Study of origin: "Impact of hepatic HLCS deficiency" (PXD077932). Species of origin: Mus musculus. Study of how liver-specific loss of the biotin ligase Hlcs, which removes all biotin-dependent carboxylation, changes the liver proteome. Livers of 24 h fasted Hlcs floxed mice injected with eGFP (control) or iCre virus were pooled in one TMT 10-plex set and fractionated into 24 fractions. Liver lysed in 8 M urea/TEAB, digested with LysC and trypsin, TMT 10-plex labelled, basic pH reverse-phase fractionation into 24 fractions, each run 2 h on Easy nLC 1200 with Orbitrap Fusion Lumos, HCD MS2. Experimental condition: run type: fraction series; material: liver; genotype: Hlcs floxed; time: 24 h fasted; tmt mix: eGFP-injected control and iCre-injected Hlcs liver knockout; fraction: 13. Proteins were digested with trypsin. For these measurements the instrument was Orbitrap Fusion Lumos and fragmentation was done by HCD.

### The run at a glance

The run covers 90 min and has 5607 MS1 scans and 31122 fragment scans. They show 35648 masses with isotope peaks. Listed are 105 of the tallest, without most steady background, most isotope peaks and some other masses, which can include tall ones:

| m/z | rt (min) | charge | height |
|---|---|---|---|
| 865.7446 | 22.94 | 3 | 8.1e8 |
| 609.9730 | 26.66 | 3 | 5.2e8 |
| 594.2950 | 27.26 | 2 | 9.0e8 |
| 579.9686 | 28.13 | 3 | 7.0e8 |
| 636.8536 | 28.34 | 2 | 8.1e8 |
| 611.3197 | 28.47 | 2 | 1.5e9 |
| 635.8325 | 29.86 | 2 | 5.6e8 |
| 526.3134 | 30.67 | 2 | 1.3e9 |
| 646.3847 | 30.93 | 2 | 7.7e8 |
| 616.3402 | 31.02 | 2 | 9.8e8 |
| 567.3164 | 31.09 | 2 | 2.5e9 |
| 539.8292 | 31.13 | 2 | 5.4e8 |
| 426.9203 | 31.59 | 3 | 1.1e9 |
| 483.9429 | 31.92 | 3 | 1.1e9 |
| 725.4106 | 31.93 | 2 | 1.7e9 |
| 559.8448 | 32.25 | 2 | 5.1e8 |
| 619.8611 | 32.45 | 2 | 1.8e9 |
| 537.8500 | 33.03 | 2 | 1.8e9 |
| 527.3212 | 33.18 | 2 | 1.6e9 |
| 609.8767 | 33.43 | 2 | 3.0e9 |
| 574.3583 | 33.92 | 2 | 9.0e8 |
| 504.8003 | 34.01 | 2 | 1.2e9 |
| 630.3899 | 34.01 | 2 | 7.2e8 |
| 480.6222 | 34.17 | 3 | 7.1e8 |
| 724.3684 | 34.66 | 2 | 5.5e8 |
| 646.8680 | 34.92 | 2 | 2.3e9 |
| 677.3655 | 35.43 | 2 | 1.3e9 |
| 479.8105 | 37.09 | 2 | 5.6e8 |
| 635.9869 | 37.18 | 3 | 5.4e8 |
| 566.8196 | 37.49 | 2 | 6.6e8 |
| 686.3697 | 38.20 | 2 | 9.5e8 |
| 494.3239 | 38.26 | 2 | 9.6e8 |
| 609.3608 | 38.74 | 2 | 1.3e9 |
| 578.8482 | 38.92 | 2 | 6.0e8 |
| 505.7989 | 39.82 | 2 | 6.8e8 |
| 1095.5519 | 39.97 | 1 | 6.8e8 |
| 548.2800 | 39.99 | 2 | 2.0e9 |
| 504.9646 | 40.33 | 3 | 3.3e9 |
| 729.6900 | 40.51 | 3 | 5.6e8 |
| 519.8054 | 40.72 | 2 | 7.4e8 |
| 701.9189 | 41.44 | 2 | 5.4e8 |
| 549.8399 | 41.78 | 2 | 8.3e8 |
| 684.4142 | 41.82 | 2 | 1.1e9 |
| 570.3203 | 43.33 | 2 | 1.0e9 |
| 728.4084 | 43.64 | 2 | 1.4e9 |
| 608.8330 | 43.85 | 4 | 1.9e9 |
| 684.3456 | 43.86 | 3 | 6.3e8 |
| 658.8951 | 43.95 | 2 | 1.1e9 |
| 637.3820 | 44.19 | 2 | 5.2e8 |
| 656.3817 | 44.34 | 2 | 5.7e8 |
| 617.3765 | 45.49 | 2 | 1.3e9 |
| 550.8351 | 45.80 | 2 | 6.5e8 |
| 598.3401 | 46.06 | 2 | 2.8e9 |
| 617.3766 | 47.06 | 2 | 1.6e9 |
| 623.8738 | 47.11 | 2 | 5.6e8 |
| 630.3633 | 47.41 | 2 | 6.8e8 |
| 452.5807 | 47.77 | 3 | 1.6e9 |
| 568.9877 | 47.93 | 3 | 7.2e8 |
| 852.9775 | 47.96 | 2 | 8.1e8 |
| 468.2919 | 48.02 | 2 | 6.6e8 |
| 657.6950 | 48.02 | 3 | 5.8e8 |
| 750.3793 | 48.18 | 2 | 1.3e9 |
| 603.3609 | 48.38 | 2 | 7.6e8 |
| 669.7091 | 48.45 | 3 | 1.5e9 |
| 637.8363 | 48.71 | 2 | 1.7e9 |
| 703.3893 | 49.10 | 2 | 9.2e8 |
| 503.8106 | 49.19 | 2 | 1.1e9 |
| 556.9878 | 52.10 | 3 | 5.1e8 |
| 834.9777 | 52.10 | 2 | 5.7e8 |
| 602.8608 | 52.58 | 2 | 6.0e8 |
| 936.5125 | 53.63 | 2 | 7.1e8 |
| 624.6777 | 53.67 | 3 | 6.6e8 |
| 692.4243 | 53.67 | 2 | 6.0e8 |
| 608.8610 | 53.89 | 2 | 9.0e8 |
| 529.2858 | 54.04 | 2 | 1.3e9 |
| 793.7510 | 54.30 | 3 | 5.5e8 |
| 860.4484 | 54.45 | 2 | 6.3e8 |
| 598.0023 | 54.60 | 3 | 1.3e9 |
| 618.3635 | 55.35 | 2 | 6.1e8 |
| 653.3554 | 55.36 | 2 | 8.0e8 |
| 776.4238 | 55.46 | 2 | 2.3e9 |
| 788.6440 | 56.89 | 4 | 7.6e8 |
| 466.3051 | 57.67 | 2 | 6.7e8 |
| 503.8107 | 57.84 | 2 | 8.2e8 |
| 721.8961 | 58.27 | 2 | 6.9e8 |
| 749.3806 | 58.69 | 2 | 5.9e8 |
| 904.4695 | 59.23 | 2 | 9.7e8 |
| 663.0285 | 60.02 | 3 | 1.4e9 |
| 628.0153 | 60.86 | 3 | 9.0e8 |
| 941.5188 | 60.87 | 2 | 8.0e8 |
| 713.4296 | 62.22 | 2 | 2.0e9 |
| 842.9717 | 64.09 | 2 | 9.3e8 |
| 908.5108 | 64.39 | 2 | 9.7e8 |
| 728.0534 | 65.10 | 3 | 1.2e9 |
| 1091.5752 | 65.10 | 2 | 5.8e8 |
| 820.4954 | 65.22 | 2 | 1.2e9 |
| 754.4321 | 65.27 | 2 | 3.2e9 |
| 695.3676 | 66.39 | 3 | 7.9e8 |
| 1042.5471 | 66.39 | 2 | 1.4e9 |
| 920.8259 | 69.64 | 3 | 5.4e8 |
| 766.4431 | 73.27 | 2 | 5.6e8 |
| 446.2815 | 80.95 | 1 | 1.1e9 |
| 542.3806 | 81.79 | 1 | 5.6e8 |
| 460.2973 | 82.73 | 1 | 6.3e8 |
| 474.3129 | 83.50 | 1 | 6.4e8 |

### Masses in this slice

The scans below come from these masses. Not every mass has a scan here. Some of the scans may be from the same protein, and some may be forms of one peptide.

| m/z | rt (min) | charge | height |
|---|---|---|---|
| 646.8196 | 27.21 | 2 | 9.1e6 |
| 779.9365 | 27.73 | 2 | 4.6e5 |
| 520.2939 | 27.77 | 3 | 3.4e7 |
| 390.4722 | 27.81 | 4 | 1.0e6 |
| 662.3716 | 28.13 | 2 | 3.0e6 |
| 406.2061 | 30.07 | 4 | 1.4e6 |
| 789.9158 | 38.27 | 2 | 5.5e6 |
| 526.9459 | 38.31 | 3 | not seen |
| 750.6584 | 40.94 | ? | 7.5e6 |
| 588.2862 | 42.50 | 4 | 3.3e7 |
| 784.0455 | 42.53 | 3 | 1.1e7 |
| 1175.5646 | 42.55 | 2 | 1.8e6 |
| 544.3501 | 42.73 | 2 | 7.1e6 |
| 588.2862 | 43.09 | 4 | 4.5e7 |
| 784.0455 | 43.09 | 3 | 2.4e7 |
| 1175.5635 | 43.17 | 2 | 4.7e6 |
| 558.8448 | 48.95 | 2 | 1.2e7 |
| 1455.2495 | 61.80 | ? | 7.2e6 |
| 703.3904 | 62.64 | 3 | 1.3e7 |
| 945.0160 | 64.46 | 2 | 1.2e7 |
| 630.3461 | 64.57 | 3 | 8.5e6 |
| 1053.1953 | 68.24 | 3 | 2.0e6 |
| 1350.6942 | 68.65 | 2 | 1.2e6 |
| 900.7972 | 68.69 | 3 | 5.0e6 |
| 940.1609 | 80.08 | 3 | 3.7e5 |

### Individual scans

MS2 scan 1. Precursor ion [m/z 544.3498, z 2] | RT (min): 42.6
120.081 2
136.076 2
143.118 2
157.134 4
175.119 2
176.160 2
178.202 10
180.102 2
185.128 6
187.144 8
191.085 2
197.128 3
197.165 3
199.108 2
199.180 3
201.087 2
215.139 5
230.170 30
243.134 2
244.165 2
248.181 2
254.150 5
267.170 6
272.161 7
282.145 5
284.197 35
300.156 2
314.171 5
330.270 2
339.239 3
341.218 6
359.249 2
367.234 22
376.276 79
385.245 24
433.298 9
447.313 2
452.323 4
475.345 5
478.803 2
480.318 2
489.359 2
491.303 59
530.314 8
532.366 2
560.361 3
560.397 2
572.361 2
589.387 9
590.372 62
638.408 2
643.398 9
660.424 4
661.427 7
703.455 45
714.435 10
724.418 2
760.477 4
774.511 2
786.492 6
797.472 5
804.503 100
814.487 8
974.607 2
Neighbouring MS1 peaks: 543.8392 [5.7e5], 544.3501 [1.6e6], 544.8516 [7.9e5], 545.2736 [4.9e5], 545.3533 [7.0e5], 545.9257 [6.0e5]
Suggested sequence: LVAEVSLK(+229.16)
Estimated confidence: 85%
Other possibilities: anything else 15%
Assignments:
* 230.17 = intact tag
* 282.15 = internal VAE-H2O
* 284.20 = b3
* 300.16 = internal VAE
* 359.25 = y1-NH3
* 376.28 = y1
* 478.80 = y7-H2O^2
* 489.36 = y2
* 786.49 = y5-H2O
* 804.50 = y5
* 974.61 = y7

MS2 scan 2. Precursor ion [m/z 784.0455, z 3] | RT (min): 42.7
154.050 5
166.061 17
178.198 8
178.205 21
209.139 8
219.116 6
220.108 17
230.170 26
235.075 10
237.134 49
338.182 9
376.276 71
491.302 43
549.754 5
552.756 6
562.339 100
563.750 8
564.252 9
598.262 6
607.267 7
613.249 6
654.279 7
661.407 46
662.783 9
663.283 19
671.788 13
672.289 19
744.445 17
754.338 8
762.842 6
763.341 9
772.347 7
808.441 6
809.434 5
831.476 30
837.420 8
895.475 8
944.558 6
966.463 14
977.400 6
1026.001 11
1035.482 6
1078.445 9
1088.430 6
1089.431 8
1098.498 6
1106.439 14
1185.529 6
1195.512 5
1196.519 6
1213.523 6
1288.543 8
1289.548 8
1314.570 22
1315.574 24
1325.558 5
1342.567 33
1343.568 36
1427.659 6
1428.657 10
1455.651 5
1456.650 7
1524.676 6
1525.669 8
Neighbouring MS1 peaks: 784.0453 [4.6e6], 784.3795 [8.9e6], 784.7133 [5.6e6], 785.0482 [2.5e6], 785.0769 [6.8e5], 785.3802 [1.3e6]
Suggested sequence: VHTVRDEEC(+57.02)SELSM(+15.99)VADK(+229.16)
Estimated confidence: 99%
Assignments:
* 209.14 = a2
* 230.17 = intact tag
* 235.08 = internal SM(+15.99)
* 237.13 = b2
* 338.18 = b3
* 376.28 = y1
* 491.30 = y2
* 562.34 = y3
* 563.75 = b9^2
* 564.25 = b9^2 M+1
* 598.26 = b10-H2O^2
* 607.27 = b10^2
* 661.41 = y4
* 662.78 = b11-H2O^2
* 671.79 = b11^2
* 672.29 = b11^2 M+1
* 744.45 = y5-CH4SO
* 762.84 = b13-H2O^2
* 763.34 = b13-H2O^2 M+1
* 808.44 = y5
* 831.48 = y6-CH4SO
* 837.42 = b7
* 895.48 = y6
* 944.56 = y7-CH4SO
* 966.46 = b8
* 1185.53 = a10
* 1195.51 = b10-H2O
* 1196.52 = b10-H2O M+1
* 1213.52 = b10
* 1314.57 = a11
* 1315.57 = a11 M+1
* 1342.57 = b11
* 1343.57 = b11 M+1
* 1427.66 = a12
* 1428.66 = a12 M+1
* 1455.65 = b12
* 1456.65 = b12 M+1
* 1524.68 = b13-H2O
* 1525.67 = b13-NH3

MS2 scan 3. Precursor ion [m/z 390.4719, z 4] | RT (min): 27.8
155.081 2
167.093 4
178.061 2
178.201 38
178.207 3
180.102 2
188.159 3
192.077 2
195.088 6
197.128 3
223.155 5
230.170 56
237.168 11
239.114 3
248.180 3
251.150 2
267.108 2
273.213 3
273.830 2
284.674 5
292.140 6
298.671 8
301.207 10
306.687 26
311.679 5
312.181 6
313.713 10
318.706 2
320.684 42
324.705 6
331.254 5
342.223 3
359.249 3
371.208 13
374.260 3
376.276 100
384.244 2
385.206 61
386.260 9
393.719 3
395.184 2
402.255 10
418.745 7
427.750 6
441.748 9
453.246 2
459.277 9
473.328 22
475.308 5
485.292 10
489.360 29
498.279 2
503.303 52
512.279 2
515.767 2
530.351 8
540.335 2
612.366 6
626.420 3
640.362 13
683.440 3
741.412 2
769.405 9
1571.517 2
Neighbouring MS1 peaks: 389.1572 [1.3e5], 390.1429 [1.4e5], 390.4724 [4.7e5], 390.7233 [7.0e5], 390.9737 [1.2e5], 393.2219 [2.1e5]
Suggested sequence: (+229.16)-ATTHEIM(+15.99)GPK(+229.16)
Estimated confidence: 99%
Assignments:
* 155.08 = internal GP
* 230.17 = intact tag
* 237.17 = y2^2
* 239.11 = internal TH
* 267.11 = internal HE
* 273.21 = a1
* 301.21 = b1
* 311.68 = b4-H2O^2
* 320.68 = b4^2
* 359.25 = y1-NH3
* 374.26 = a2
* 376.28 = y1
* 384.24 = b2-H2O
* 385.21 = b5^2
* 402.26 = b2
* 441.75 = b6^2
* 473.33 = y2
* 475.31 = a3
* 485.29 = b3-H2O
* 503.30 = b3
* 530.35 = y3
* 612.37 = a4
* 640.36 = b4
* 741.41 = a5
* 769.41 = b5

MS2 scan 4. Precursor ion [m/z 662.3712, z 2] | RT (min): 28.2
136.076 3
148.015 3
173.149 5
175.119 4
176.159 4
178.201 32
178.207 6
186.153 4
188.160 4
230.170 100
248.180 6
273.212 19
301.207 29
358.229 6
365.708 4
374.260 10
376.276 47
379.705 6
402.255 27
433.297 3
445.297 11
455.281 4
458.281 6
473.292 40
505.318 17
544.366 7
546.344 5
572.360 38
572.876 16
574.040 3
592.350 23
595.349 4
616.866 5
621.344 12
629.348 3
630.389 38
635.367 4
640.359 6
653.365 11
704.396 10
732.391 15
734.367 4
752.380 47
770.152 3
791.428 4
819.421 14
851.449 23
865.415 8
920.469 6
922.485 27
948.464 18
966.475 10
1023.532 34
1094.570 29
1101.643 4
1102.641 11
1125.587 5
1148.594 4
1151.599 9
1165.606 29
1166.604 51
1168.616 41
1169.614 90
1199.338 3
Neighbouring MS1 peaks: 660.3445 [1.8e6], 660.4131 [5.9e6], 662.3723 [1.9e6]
Suggested sequence: (+229.16)-ATAVC(+57.02)SEK(+229.16)
Estimated confidence: 99%
Assignments:
* 230.17 = intact tag
* 273.21 = a1
* 301.21 = b1
* 374.26 = a2
* 376.28 = y1
* 402.26 = b2
* 445.30 = a3
* 455.28 = b3-H2O
* 473.29 = b3
* 505.32 = y2
* 544.37 = a4
* 572.36 = b4
* 592.35 = y3
* 653.37 = precursor-H2O^2
* 704.40 = a5
* 732.39 = b5
* 734.37 = y4-H2O
* 752.38 = y4
* 791.43 = a6
* 819.42 = b6
* 851.45 = y5
* 920.47 = a7
* 922.49 = y6
* 948.46 = b7
* 1023.53 = y7

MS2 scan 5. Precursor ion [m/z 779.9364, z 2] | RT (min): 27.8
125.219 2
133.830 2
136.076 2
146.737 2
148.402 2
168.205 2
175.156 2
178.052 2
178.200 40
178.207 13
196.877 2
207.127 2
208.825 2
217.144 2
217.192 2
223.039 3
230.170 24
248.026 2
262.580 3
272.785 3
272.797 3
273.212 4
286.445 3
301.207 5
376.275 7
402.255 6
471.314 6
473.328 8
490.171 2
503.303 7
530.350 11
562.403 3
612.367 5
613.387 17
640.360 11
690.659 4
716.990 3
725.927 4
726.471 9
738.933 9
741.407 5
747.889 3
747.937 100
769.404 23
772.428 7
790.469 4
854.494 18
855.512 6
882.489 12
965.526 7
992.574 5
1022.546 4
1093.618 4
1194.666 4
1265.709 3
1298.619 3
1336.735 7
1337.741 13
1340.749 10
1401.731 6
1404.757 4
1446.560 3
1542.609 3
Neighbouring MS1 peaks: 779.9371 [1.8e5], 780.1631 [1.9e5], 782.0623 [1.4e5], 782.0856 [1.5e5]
Same neutral mass as scan 3, in a different charge state and at about the same time. Recurring here: that scan's b1, b2, b3, b4, b5, y1, y2 and y3.
Suggested sequence: (+229.16)-ATTHEIM(+15.99)GPK(+229.16)
Estimated confidence: 99%
Assignments:
* 230.17 = intact tag
* 273.21 = a1
* 301.21 = b1
* 376.28 = y1
* 402.26 = b2
* 473.33 = y2
* 503.30 = b3
* 530.35 = y3
* 612.37 = a4
* 613.39 = y4-CH4SO
* 640.36 = b4
* 726.47 = y5-CH4SO
* 741.41 = a5
* 747.94 = precursor-CH4SO^2
* 769.40 = b5
* 790.47 = y5
* 854.49 = a6
* 855.51 = y6-CH4SO
* 882.49 = b6
* 965.53 = b7-CH4SO
* 992.57 = y7-CH4SO
* 1022.55 = b8-CH4SO
* 1093.62 = y8-CH4SO
* 1194.67 = y9-CH4SO

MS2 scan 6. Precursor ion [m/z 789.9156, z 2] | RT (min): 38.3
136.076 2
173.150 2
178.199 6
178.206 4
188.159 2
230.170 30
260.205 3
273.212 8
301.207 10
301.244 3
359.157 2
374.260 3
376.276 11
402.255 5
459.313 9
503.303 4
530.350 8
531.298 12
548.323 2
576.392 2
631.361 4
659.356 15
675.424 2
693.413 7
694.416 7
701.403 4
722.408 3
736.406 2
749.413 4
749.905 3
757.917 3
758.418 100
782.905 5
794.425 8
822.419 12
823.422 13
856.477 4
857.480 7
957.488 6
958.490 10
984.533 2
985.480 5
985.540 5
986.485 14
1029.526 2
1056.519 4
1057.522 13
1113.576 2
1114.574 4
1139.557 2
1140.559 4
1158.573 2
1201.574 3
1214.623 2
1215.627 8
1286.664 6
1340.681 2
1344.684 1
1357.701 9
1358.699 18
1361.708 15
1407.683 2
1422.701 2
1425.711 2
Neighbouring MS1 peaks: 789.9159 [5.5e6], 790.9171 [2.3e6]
Suggested sequence: (+229.16)-ATEQYYAM(+15.99)K(+229.16)
Estimated confidence: 99%
Assignments:
* 136.08 = imm(Y)
* 230.17 = intact tag
* 273.21 = a1
* 301.21 = b1
* 374.26 = a2
* 376.28 = y1
* 402.26 = b2
* 459.31 = y2-CH4SO
* 503.30 = a3
* 530.35 = y3-CH4SO
* 531.30 = b3
* 631.36 = a4
* 659.36 = b4
* 693.41 = y4-CH4SO
* 757.92 = precursor-CH4SO^2
* 794.43 = a5
* 822.42 = b5
* 856.48 = y5-CH4SO
* 957.49 = a6
* 984.53 = y6-CH4SO
* 985.48 = b6
* 1056.52 = b7
* 1113.58 = y7-CH4SO
* 1139.56 = b8-CH4SO
* 1214.62 = y8-CH4SO

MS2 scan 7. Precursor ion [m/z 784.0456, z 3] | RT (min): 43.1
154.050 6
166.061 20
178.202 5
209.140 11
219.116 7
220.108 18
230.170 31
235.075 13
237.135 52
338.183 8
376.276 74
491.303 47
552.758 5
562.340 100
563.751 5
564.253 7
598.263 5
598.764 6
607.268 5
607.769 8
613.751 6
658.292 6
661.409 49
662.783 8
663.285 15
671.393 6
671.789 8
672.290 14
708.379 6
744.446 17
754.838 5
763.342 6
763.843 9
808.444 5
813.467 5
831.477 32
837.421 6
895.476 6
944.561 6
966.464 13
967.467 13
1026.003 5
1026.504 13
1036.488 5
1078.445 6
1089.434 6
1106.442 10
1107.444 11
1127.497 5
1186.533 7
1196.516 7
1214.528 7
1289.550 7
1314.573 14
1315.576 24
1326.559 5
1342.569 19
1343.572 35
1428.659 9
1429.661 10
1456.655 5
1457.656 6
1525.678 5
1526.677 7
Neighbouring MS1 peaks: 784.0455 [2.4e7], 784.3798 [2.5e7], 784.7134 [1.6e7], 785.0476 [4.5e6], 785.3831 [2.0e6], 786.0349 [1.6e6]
The same precursor as scan 2 and at about the same time. Shared peaks include that scan's b11, b11^2, y1, y2, y3, y4, y5 and y6.
Suggested sequence: VHTVRDEEC(+57.02)SELSM(+15.99)VADK(+229.16)
Estimated confidence: 99%
Assignments:
* 209.14 = a2
* 230.17 = intact tag
* 235.08 = internal SM(+15.99)
* 237.14 = b2
* 338.18 = b3
* 376.28 = y1
* 491.30 = y2
* 562.34 = y3
* 563.75 = b9^2
* 564.25 = b9^2 M+1
* 598.26 = b10-H2O^2
* 598.76 = b10-H2O^2 M+1
* 607.27 = b10^2
* 661.41 = y4
* 662.78 = b11-H2O^2
* 671.79 = b11^2
* 708.38 = b6
* 744.45 = y5-CH4SO
* 808.44 = y5
* 831.48 = y6-CH4SO
* 837.42 = b7
* 895.48 = y6
* 944.56 = y7-CH4SO
* 966.46 = b8
* 967.47 = b8 M+1
* 1314.57 = a11
* 1342.57 = b11

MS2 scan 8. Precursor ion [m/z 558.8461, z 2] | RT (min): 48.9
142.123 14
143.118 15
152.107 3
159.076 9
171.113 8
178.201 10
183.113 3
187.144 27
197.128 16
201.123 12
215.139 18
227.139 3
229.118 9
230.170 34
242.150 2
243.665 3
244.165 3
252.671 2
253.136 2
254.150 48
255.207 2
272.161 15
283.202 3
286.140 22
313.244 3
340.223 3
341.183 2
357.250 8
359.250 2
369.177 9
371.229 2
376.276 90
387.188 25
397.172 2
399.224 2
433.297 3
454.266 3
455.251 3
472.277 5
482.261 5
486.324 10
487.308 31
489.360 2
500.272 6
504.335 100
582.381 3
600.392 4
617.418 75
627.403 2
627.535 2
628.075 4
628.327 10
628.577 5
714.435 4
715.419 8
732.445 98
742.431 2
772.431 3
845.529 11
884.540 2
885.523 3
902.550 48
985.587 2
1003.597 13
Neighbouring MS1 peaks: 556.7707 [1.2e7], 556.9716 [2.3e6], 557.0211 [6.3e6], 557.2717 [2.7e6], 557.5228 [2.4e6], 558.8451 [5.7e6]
Suggested sequence: ITGLDLQK(+229.16)
Estimated confidence: 99%
Assignments:
* 143.12 = internal GL-CO
* 159.08 = internal TG
* 171.11 = internal GL
* 187.14 = a2
* 197.13 = b2-H2O
* 201.12 = internal LD-CO
* 215.14 = b2
* 229.12 = internal LD
* 230.17 = intact tag
* 242.15 = internal LQ
* 244.17 = a3
* 254.15 = b3-H2O
* 272.16 = b3
* 286.14 = internal GLD
* 359.25 = y1-NH3
* 376.28 = y1
* 387.19 = internal TGLD
* 399.22 = internal GLDL
* 472.28 = a5
* 482.26 = b5-H2O
* 486.32 = y2-H2O
* 487.31 = y2-NH3
* 500.27 = b5
* 504.34 = y2
* 600.39 = y3-NH3
* 617.42 = y3
* 714.44 = y4-H2O
* 715.42 = y4-NH3
* 732.45 = y4
* 845.53 = y5
* 884.54 = y6-H2O
* 885.52 = y6-NH3
* 902.55 = y6
* 985.59 = y7-H2O
* 1003.60 = y7

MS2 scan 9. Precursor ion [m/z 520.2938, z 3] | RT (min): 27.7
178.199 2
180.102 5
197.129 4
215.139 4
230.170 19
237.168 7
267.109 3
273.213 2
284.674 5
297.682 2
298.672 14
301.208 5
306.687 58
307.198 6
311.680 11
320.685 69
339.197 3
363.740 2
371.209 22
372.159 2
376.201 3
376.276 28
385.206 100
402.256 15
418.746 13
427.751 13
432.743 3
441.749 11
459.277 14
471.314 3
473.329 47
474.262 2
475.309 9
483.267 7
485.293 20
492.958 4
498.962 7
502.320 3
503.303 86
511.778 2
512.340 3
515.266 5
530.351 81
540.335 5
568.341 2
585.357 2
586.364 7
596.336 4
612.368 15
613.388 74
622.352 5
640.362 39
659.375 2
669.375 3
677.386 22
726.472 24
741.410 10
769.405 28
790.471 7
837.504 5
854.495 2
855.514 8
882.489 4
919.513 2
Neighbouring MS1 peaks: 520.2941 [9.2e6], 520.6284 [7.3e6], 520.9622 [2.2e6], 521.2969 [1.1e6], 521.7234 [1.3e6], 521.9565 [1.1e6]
The same neutral mass as scan 3, in a different charge state and at about the same time. The peaks in common include scan 3's b4^2, b5, b5^2, b6^2, y1, y2, y2^2 and y3.
Suggested sequence: (+229.16)-ATTHEIM(+15.99)GPK(+229.16)
Estimated confidence: 99%
Assignments:
* 230.17 = intact tag
* 237.17 = y2^2
* 267.11 = internal HE
* 273.21 = a1
* 301.21 = b1
* 307.20 = y4-CH4SO^2
* 311.68 = b4-H2O^2
* 320.69 = b4^2
* 339.20 = y4^2
* 376.20 = b5-H2O^2
* 376.28 = y1
* 385.21 = b5^2
* 402.26 = b2
* 432.74 = b6-H2O^2
* 441.75 = b6^2
* 473.33 = y2
* 475.31 = a3
* 485.29 = b3-H2O
* 498.96 = precursor-CH4SO^3
* 503.30 = b3
* 512.34 = y3-H2O
* 515.27 = b7^2
* 530.35 = y3
* 612.37 = a4
* 613.39 = y4-CH4SO
* 622.35 = b4-H2O
* 640.36 = b4
* 659.38 = y4-H2O
* 677.39 = y4
* 726.47 = y5-CH4SO
* 741.41 = a5
* 769.41 = b5
* 790.47 = y5
* 854.50 = a6
* 855.51 = y6-CH4SO
* 882.49 = b6
* 919.51 = y6

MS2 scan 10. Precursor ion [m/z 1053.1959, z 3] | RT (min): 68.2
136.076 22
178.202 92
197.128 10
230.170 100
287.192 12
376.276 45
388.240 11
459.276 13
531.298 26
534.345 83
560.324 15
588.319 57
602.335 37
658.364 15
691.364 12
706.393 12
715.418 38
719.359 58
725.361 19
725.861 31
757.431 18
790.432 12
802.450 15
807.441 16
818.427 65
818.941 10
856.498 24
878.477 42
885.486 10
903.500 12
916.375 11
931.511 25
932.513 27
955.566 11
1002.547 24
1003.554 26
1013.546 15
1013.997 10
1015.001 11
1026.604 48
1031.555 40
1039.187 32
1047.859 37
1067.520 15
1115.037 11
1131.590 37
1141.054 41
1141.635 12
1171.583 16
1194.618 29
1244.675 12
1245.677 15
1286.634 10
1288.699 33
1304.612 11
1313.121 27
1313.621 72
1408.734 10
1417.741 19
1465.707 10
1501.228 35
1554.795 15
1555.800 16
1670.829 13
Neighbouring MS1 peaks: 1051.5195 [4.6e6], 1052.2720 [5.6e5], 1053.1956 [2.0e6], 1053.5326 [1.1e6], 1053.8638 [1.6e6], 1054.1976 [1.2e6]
Suggested sequence: (+229.16)-GTAEMVLAELYVSDREGNDATGDGTK(+229.16)
Estimated confidence: 99%
Assignments:
* 136.08 = imm(Y)
* 230.17 = intact tag
* 287.19 = b1
* 376.28 = y1
* 388.24 = b2
* 459.28 = b3
* 534.35 = y3
* 560.32 = a4
* 588.32 = b4
* 691.36 = a5
* 706.39 = y5
* 719.36 = b5
* 725.36 = y12^2
* 725.86 = y12^2 M+1
* 790.43 = a6
* 807.44 = y6
* 818.43 = b6
* 878.48 = y7
* 931.51 = b7
* 932.51 = b7 M+1
* 1002.55 = b8
* 1003.55 = b8 M+1
* 1014.00 = y17^2
* 1131.59 = b9
* 1244.68 = b10
* 1245.68 = b10 M+1
Likely interfering peptide: (+229.16)-VSDAISTQYPVVDHEFDAVVVGAGGAGLR [z=3] - b3 531.30, b4 602.34, y8 658.36, b5 715.42, y9 757.43, b6 802.45, y10 856.50, b7 903.50, y11 955.57, y12 1026.60, b8 1031.56, y13 1141.64, b9 1194.62, y14 1288.70, y15 1417.74, y16 1554.80

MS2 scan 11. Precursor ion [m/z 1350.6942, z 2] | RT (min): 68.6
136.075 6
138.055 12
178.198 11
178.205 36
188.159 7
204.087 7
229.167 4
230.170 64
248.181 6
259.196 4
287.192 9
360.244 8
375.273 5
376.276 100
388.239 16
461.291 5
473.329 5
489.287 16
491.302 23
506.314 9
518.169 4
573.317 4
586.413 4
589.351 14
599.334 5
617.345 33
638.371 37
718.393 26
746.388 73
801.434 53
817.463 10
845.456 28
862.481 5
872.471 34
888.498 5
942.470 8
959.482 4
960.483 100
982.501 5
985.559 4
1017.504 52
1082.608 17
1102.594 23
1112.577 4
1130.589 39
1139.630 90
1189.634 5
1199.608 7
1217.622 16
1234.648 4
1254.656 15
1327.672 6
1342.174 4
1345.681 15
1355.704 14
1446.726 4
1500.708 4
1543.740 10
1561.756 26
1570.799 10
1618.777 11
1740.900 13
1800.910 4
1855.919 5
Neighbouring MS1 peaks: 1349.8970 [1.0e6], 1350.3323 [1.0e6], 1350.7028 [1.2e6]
Suggested sequence: (+229.16)-GTTQEVDGLSQTDGPLAYFDK(+229.16)
Estimated confidence: 99%
Assignments:
* 136.08 = imm(Y)
* 230.17 = intact tag
* 259.20 = a1
* 287.19 = b1
* 360.24 = a2
* 376.28 = y1
* 388.24 = b2
* 461.29 = a3
* 489.29 = b3
* 491.30 = y2
* 589.35 = a4
* 599.33 = b4-H2O
* 617.35 = b4
* 638.37 = y3
* 718.39 = a5
* 746.39 = b5
* 801.43 = y4
* 817.46 = a6
* 845.46 = b6
* 872.47 = y5
* 942.47 = b7-H2O
* 960.48 = b7
* 985.56 = y6
* 1017.50 = b8
* 1082.61 = y7
* 1102.59 = a9
* 1112.58 = b9-H2O
* 1130.59 = b9
* 1139.63 = y8
* 1199.61 = b10-H2O
* 1217.62 = b10
* 1254.66 = y9
* 1327.67 = b11-H2O
* 1342.17 = precursor-NH3^2
* 1345.68 = b11
* 1355.70 = y10
* 1446.73 = b12
* 1543.74 = b13-H2O
* 1561.76 = b13
* 1570.80 = y12
* 1618.78 = b14
* 1740.90 = y14
* 1855.92 = y15

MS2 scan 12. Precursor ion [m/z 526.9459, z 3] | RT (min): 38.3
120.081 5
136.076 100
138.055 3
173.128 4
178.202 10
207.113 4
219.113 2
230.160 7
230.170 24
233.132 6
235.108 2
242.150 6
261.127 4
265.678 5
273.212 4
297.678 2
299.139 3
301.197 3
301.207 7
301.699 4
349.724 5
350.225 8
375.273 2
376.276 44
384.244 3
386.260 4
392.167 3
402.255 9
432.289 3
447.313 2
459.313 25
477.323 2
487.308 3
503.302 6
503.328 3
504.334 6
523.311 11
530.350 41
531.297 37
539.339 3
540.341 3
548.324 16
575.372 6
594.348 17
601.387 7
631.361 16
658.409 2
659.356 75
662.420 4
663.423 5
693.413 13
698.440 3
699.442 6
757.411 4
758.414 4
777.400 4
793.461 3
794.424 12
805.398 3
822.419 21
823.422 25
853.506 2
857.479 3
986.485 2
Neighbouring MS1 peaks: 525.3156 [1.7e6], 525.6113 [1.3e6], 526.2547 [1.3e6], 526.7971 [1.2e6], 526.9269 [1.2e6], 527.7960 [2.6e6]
Same neutral mass as scan 6, in a different charge state and at about the same time. The peaks in common include scan 6's b1, b2, b3, b4, b5 and y1.
Suggested sequence: (+229.16)-ATEQYYAM(+15.99)K(+229.16)
Estimated confidence: 99%
Assignments:
* 136.08 = imm(Y)
* 207.11 = internal YA-CO
* 230.17 = intact tag
* 235.11 = internal YA
* 265.68 = y3-CH4SO^2
* 273.21 = a1
* 297.68 = y3^2
* 301.21 = b1
* 376.28 = y1
* 384.24 = b2-H2O
* 402.26 = b2
* 459.31 = y2-CH4SO
* 503.30 = a3
* 523.31 = y2
* 530.35 = y3-CH4SO
* 531.30 = b3
* 594.35 = y3
* 631.36 = a4
* 659.36 = b4
* 693.41 = y4-CH4SO
* 757.41 = y4
* 794.42 = a5
* 805.40 = b5-NH3
* 822.42 = b5

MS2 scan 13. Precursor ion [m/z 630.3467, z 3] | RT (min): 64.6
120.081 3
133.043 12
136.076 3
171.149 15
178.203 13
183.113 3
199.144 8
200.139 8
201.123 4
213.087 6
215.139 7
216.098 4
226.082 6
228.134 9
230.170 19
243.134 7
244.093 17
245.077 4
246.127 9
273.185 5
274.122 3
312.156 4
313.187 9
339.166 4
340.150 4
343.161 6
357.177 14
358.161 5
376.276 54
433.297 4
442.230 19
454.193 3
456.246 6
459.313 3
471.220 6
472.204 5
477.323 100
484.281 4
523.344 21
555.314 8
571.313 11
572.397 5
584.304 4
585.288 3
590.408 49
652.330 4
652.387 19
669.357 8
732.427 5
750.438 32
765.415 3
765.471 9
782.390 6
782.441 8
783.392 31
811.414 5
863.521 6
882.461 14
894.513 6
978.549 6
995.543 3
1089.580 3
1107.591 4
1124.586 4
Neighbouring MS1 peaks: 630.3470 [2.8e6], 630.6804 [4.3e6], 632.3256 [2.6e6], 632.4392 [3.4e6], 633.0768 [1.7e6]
Suggested sequence: VVNEINIEDLC(+57.02)LTK(+229.16)
Estimated confidence: 99%
Assignments:
* 133.04 = imm(C(cam))
* 171.15 = a2
* 199.14 = b2
* 200.14 = internal IN-CO
* 215.14 = internal LT
* 216.10 = internal NE-CO
* 226.08 = internal NE-H2O
* 228.13 = internal IN
* 230.17 = intact tag
* 243.13 = internal EI
* 244.09 = internal NE
* 245.08 = internal ED
* 246.13 = internal LC(+57.02)-CO
* 274.12 = internal LC(+57.02)
* 313.19 = b3
* 339.17 = internal NEI-H2O
* 340.15 = internal IED-H2O
* 343.16 = internal VNE
* 357.18 = internal NEI
* 358.16 = internal IED
* 376.28 = y1
* 442.23 = b4
* 456.25 = internal VNEI
* 459.31 = y2-H2O
* 471.22 = internal NEIN
* 472.20 = internal NIED
* 477.32 = y2
* 555.31 = b5
* 572.40 = y3-H2O
* 590.41 = y3
* 652.33 = b6-NH3
* 669.36 = b6
* 732.43 = y4-H2O
* 750.44 = y4
* 765.42 = b7-NH3
* 782.44 = b7
* 863.52 = y5
* 978.55 = y6
* 1089.58 = y7-H2O
* 1107.59 = y7

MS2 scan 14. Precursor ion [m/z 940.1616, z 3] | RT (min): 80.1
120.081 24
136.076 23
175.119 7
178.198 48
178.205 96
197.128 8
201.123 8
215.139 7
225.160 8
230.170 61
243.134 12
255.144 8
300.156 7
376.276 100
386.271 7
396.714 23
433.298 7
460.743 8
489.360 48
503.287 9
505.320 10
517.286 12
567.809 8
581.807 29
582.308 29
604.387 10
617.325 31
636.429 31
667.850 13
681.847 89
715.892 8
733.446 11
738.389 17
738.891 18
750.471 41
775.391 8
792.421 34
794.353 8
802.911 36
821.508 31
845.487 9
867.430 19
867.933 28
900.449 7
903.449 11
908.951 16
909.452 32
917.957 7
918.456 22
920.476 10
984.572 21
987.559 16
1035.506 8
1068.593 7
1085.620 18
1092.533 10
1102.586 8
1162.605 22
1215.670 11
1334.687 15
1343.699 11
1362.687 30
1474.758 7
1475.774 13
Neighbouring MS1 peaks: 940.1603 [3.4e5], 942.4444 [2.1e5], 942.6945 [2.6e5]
Suggested sequence: (+229.16)-RYQDQLEAEIEETYANFIK(+229.16)
Estimated confidence: 99%
Assignments:
* 120.08 = imm(F)
* 136.08 = imm(Y)
* 215.14 = internal LE-CO
* 230.17 = intact tag
* 243.13 = internal LE
* 376.28 = y1
* 386.27 = b1
* 396.71 = b4^2
* 460.74 = b5^2
* 489.36 = y2
* 517.29 = b6^2
* 581.81 = b7^2
* 582.31 = b7^2 M+1
* 617.33 = b8^2
* 636.43 = y3
* 681.85 = b9^2
* 733.45 = y4-NH3
* 738.39 = b10^2
* 738.89 = b10^2 M+1
* 750.47 = y4
* 775.39 = b4-NH3
* 792.42 = b4
* 802.91 = b11^2
* 821.51 = y5
* 867.43 = b12^2
* 867.93 = b12^2 M+1
* 903.45 = b5-NH3
* 908.95 = b13-H2O^2
* 909.45 = b13-H2O^2 M+1
* 917.96 = b13^2
* 920.48 = b5
* 984.57 = y6
* 1068.59 = y7-NH3
* 1085.62 = y7
* 1162.61 = b7
* 1334.69 = a9
* 1343.70 = y9
* 1362.69 = b9
* 1475.77 = b10

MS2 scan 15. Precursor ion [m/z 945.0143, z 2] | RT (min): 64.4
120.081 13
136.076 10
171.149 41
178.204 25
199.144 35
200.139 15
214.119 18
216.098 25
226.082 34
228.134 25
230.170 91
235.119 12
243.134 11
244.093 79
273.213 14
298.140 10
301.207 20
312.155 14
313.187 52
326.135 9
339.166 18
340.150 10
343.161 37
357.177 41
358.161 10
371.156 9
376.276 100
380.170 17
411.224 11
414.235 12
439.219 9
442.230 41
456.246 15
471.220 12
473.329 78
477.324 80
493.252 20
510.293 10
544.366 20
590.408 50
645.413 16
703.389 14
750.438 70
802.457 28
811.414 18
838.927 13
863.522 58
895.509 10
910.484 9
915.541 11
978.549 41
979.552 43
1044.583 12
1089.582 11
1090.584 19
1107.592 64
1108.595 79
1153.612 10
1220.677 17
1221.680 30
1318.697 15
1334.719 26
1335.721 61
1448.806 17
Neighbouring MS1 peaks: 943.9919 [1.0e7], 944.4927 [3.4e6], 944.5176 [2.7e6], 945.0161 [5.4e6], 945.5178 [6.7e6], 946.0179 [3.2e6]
Same neutral mass as scan 13, in a different charge state and at about the same time. Shared peaks include scan 13's b4, y1, y2, y3, y4, y5, y6 and y7.
Suggested sequence: VVNEINIEDLC(+57.02)LTK(+229.16)
Estimated confidence: 99%
Assignments:
* 171.15 = a2
* 199.14 = b2
* 230.17 = intact tag
* 313.19 = b3
* 339.17 = internal NEI-H2O
* 340.15 = internal IED-H2O
* 343.16 = internal VNE
* 357.18 = internal NEI
* 358.16 = internal IED
* 376.28 = y1
* 414.24 = a4
* 442.23 = b4
* 456.25 = internal VNEI
* 471.22 = internal NEIN
* 477.32 = y2
* 590.41 = y3
* 750.44 = y4
* 863.52 = y5
* 978.55 = y6
* 979.55 = y6 M+1
* 1089.58 = y7-H2O
* 1107.59 = y7
* 1108.60 = y7 M+1
* 1220.68 = y8
* 1334.72 = y9

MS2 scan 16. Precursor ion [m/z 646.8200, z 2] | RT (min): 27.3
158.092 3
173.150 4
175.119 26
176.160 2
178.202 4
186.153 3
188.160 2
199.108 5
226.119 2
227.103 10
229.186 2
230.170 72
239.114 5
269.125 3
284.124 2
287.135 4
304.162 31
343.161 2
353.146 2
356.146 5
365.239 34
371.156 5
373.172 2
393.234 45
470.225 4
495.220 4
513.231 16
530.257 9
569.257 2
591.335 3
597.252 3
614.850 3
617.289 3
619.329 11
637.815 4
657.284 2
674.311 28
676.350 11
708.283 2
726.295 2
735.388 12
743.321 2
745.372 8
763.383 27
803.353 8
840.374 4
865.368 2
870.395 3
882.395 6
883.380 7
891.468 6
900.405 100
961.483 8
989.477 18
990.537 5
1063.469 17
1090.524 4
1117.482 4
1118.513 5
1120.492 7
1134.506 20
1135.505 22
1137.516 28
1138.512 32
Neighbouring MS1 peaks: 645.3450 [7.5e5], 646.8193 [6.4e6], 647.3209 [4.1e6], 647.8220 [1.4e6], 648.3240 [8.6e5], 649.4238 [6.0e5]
Suggested sequence: (+229.16)-YPEGSPEER
Estimated confidence: 99%
Assignments:
* 158.09 = y1-NH3
* 175.12 = y1
* 199.11 = internal PE-CO
* 227.10 = internal PE
* 230.17 = intact tag
* 284.12 = internal PEG
* 287.14 = y2-NH3
* 304.16 = y2
* 356.15 = internal PEE
* 365.24 = a1
* 371.16 = internal PEGS
* 393.23 = b1
* 513.23 = y4-NH3
* 530.26 = y4
* 591.34 = a3
* 597.25 = internal PEGSPE
* 617.29 = y5
* 619.33 = b3
* 637.82 = precursor-H2O^2
* 657.28 = y6-NH3
* 674.31 = y6
* 676.35 = b4
* 735.39 = a5
* 745.37 = b5-H2O
* 763.38 = b5
* 803.35 = y7
* 882.40 = y8-H2O
* 883.38 = y8-NH3
* 900.41 = y8
* 961.48 = a7
* 989.48 = b7
* 1090.52 = a8
* 1118.51 = b8

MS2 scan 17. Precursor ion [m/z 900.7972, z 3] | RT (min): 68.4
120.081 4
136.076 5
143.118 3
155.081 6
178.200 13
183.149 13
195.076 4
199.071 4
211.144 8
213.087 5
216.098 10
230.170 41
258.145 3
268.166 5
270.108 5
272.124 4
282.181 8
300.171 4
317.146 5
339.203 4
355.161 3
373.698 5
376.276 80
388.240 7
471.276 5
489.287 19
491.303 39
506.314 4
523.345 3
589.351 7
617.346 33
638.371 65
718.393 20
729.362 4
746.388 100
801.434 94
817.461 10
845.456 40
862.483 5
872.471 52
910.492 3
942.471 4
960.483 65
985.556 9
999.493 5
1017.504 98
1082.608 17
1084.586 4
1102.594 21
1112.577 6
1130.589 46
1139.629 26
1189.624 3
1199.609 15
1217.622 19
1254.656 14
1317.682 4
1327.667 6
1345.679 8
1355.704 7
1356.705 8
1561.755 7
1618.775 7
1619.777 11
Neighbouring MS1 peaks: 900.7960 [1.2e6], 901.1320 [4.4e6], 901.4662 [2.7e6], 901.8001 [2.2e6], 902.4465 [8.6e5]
The same neutral mass as scan 11, at another charge and at about the same time. Recurring here: scan 11's y3, y4, y5, y6, y7, y8, y9 and y10.
Suggested sequence: (+229.16)-GTTQEVDGLSQTDGPLAYFDK(+229.16)
Estimated confidence: 99%
Assignments:
* 120.08 = imm(F)
* 136.08 = imm(Y)
* 155.08 = internal GP
* 183.15 = internal PL-CO
* 211.14 = internal PL
* 216.10 = internal SQ
* 230.17 = intact tag
* 258.15 = internal GLS
* 268.17 = internal GPL
* 270.11 = internal DGP
* 272.12 = internal VDG
* 282.18 = internal PLA
* 317.15 = internal SQT
* 339.20 = internal GPLA
* 376.28 = y1
* 388.24 = b2
* 471.28 = b3-H2O
* 489.29 = b3
* 491.30 = y2
* 589.35 = a4
* 617.35 = b4
* 638.37 = y3
* 718.39 = a5
* 729.36 = b5-NH3
* 746.39 = b5
* 801.43 = y4
* 817.46 = a6
* 845.46 = b6
* 872.47 = y5
* 942.47 = b7-H2O
* 960.48 = b7
* 985.56 = y6
* 999.49 = b8-H2O
* 1017.50 = b8
* 1082.61 = y7
* 1102.59 = a9
* 1112.58 = b9-H2O
* 1130.59 = b9
* 1139.63 = y8
* 1189.62 = a10
* 1199.61 = b10-H2O
* 1217.62 = b10
* 1254.66 = y9
* 1317.68 = a11
* 1327.67 = b11-H2O
* 1345.68 = b11
* 1355.70 = y10
* 1356.71 = y10 M+1
* 1561.76 = b13
* 1618.78 = b14
* 1619.78 = b14 M+1

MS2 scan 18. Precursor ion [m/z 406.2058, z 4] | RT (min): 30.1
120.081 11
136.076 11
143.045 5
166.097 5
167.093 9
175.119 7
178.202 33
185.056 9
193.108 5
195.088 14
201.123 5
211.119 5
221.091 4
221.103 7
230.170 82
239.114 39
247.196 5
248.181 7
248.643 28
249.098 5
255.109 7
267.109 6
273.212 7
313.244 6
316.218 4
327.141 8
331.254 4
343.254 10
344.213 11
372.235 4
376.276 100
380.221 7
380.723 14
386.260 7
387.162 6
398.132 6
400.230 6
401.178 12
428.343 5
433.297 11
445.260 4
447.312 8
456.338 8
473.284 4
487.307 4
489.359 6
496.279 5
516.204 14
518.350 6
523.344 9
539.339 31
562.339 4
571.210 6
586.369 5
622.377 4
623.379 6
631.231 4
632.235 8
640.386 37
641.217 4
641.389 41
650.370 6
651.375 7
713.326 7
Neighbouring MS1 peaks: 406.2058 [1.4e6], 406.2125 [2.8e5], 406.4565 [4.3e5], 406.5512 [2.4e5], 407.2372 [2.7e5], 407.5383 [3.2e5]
Suggested sequence: DDREDITHTYK(+229.16)
Estimated confidence: 99%
Assignments:
* 136.08 = imm(Y)
* 230.17 = intact tag
* 376.28 = y1
* 380.22 = y4-H2O^2
* 387.16 = b3
* 401.18 = internal DRE
* 516.20 = b4
* 539.34 = y2
* 622.38 = y3-H2O
* 631.23 = b5
* 640.39 = y3

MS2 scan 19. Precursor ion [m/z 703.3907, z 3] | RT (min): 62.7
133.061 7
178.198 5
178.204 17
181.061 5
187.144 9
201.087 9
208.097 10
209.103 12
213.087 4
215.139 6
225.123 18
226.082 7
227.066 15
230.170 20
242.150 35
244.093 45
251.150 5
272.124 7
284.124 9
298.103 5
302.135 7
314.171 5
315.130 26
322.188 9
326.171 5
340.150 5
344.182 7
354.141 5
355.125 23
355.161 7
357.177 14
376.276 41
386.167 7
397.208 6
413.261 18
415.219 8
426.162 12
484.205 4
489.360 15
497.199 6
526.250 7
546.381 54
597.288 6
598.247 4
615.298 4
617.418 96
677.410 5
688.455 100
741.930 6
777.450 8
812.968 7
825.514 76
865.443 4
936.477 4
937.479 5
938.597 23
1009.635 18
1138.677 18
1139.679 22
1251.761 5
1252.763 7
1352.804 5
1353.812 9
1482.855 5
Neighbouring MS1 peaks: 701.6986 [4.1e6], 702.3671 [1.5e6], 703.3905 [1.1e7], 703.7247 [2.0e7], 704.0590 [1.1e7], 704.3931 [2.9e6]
Suggested sequence: LQDQAAETIEALHAAGLK(+229.16)
Estimated confidence: 99%
Assignments:
* 187.14 = internal TI-CO
* 201.09 = internal AE
* 209.10 = internal HA
* 215.14 = internal TI
* 225.12 = b2-NH3
* 230.17 = intact tag
* 242.15 = b2
* 244.09 = internal QD
* 251.15 = internal LH
* 272.12 = internal AAE
* 284.12 = internal AET-H2O
* 302.14 = internal AET
* 314.17 = internal IEA
* 315.13 = internal DQA
* 322.19 = internal ALH
* 326.17 = internal ETI-H2O
* 340.15 = b3-NH3
* 344.18 = internal ETI
* 357.18 = b3
* 376.28 = y1
* 386.17 = internal DQAA
* 413.26 = y6^2
* 415.22 = internal AETI
* 489.36 = y2
* 546.38 = y3
* 617.42 = y4
* 688.46 = y5
* 825.51 = y6
* 938.60 = y7
* 1009.64 = y8
* 1138.68 = y9
* 1139.68 = y9 M+1
* 1251.76 = y10
* 1252.76 = y10 M+1
* 1352.80 = y11

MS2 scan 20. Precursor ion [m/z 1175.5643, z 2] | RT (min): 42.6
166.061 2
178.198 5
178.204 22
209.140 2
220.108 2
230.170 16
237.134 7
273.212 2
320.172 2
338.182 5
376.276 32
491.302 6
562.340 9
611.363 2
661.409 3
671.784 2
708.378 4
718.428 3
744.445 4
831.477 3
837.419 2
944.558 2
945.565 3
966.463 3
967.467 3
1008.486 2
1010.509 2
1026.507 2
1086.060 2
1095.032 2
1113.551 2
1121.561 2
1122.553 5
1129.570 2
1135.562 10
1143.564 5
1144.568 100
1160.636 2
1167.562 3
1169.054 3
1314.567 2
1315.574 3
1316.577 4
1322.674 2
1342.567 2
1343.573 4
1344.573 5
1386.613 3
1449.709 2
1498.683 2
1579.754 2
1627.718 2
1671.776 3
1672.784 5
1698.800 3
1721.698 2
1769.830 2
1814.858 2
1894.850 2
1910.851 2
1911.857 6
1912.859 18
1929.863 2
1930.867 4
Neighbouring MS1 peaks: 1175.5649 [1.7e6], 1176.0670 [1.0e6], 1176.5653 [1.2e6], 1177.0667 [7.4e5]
Same neutral mass as scan 2, at another charge and at about the same time. Shared peaks include scan 2's b7, b8, b11, b11^2, y1, y2, y3 and y4.
Suggested sequence: VHTVRDEEC(+57.02)SELSM(+15.99)VADK(+229.16)
Estimated confidence: 99%
Assignments:
* 209.14 = a2
* 230.17 = intact tag
* 237.13 = b2
* 320.17 = b3-H2O
* 338.18 = b3
* 376.28 = y1
* 491.30 = y2
* 562.34 = y3
* 661.41 = y4
* 671.78 = b11^2
* 708.38 = b6
* 744.45 = y5-CH4SO
* 831.48 = y6-CH4SO
* 837.42 = b7
* 944.56 = y7-CH4SO
* 966.46 = b8
* 967.47 = b8 M+1
* 1143.56 = precursor-CH4SO^2
* 1160.64 = y9-CH4SO
* 1314.57 = a11
* 1315.57 = a11 M+1
* 1316.58 = a11 M+2
* 1342.57 = b11
* 1449.71 = y11-CH4SO
* 1910.85 = b17-CH4SO

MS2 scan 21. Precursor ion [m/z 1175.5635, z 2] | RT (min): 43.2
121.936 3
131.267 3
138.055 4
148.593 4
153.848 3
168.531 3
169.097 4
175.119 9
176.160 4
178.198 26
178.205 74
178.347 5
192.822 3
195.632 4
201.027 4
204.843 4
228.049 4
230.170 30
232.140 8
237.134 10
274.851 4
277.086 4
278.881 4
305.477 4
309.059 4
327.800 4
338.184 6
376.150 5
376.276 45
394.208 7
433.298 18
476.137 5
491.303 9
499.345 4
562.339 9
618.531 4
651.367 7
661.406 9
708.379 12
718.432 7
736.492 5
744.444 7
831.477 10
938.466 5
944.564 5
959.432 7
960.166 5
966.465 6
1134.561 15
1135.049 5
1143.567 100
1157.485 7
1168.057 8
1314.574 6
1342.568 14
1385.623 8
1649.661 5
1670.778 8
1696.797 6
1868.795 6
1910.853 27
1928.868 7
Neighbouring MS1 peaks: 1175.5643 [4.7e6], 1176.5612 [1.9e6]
The same precursor as scan 20. Recurring here: scan 20's b3, b6, b8, b11, y1, y2, y3 and y4.
Suggested sequence: VHTVRDEEC(+57.02)SELSM(+15.99)VADK(+229.16)
Estimated confidence: 99%
Assignments:
* 230.17 = intact tag
* 237.13 = b2
* 338.18 = b3
* 376.28 = y1
* 491.30 = y2
* 562.34 = y3
* 661.41 = y4
* 708.38 = b6
* 744.44 = y5-CH4SO
* 831.48 = y6-CH4SO
* 938.47 = a8
* 944.56 = y7-CH4SO
* 966.47 = b8
* 1143.57 = precursor-CH4SO^2
* 1314.57 = a11
* 1342.57 = b11
* 1910.85 = b17-CH4SO

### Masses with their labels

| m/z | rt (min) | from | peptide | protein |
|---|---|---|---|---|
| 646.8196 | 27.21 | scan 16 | (+229.16)-YPEGSPEER | Tgm2 |
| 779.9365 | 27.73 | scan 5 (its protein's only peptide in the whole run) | (+229.16)-ATTHEIM(+15.99)GPK(+229.16) | Picalm (rests on one peptide) |
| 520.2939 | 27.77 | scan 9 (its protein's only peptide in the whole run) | (+229.16)-ATTHEIM(+15.99)GPK(+229.16) | Picalm (rests on one peptide) |
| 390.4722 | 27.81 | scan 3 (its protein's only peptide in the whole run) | (+229.16)-ATTHEIM(+15.99)GPK(+229.16) | Picalm (rests on one peptide) |
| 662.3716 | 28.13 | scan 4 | (+229.16)-ATAVC(+57.02)SEK(+229.16) | Synrg |
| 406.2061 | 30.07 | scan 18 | DDREDITHTYK(+229.16) | Tgm2 |
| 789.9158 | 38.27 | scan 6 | (+229.16)-ATEQYYAM(+15.99)K(+229.16) | Prkacb |
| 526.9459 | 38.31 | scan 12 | (+229.16)-ATEQYYAM(+15.99)K(+229.16) | Prkacb |
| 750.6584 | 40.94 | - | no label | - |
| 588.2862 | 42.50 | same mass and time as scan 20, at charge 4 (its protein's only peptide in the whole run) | VHTVRDEEC(+57.02)SELSM(+15.99)VADK(+229.16) | Mup17 (rests on one peptide) |
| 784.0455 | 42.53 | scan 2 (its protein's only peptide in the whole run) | VHTVRDEEC(+57.02)SELSM(+15.99)VADK(+229.16) | Mup17 (rests on one peptide) |
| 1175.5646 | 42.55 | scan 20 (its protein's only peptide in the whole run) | VHTVRDEEC(+57.02)SELSM(+15.99)VADK(+229.16) | Mup17 (rests on one peptide) |
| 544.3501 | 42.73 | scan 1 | LVAEVSLK(+229.16) | Tgm2 |
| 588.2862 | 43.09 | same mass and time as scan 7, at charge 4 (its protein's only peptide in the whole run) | VHTVRDEEC(+57.02)SELSM(+15.99)VADK(+229.16) | Mup17 (rests on one peptide) |
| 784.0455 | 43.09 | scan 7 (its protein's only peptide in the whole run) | VHTVRDEEC(+57.02)SELSM(+15.99)VADK(+229.16) | Mup17 (rests on one peptide) |
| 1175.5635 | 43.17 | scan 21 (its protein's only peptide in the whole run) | VHTVRDEEC(+57.02)SELSM(+15.99)VADK(+229.16) | Mup17 (rests on one peptide) |
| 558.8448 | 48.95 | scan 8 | ITGLDLQK(+229.16) | Mrps22 |
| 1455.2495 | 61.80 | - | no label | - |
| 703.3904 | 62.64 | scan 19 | LQDQAAETIEALHAAGLK(+229.16) | Atp11c |
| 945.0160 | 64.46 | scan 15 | VVNEINIEDLC(+57.02)LTK(+229.16) | Cisd2 |
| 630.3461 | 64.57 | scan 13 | VVNEINIEDLC(+57.02)LTK(+229.16) | Cisd2 |
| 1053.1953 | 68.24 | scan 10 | (+229.16)-GTAEMVLAELYVSDREGNDATGDGTK(+229.16) | Nars1 |
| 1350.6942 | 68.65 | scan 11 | (+229.16)-GTTQEVDGLSQTDGPLAYFDK(+229.16) | Atp11c |
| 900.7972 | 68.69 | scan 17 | (+229.16)-GTTQEVDGLSQTDGPLAYFDK(+229.16) | Atp11c |
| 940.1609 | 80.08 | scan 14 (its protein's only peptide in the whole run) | (+229.16)-RYQDQLEAEIEETYANFIK(+229.16) | Atl2 (rests on one peptide) |

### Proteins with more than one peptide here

- Scans 1, 16 and 18: 3 peptides of Protein-glutamine gamma-glutamyltransferase 2 (Tgm2, P21981). These scans cover residues 434-453 and 602-609 of its 686 residues.
- Scans 11, 17 and 19: 2 peptides of Phospholipid-transporting ATPase 11C (Atp11c, Q9QZW0). These scans cover residues 433-453 and 652-669 of its 1129 residues.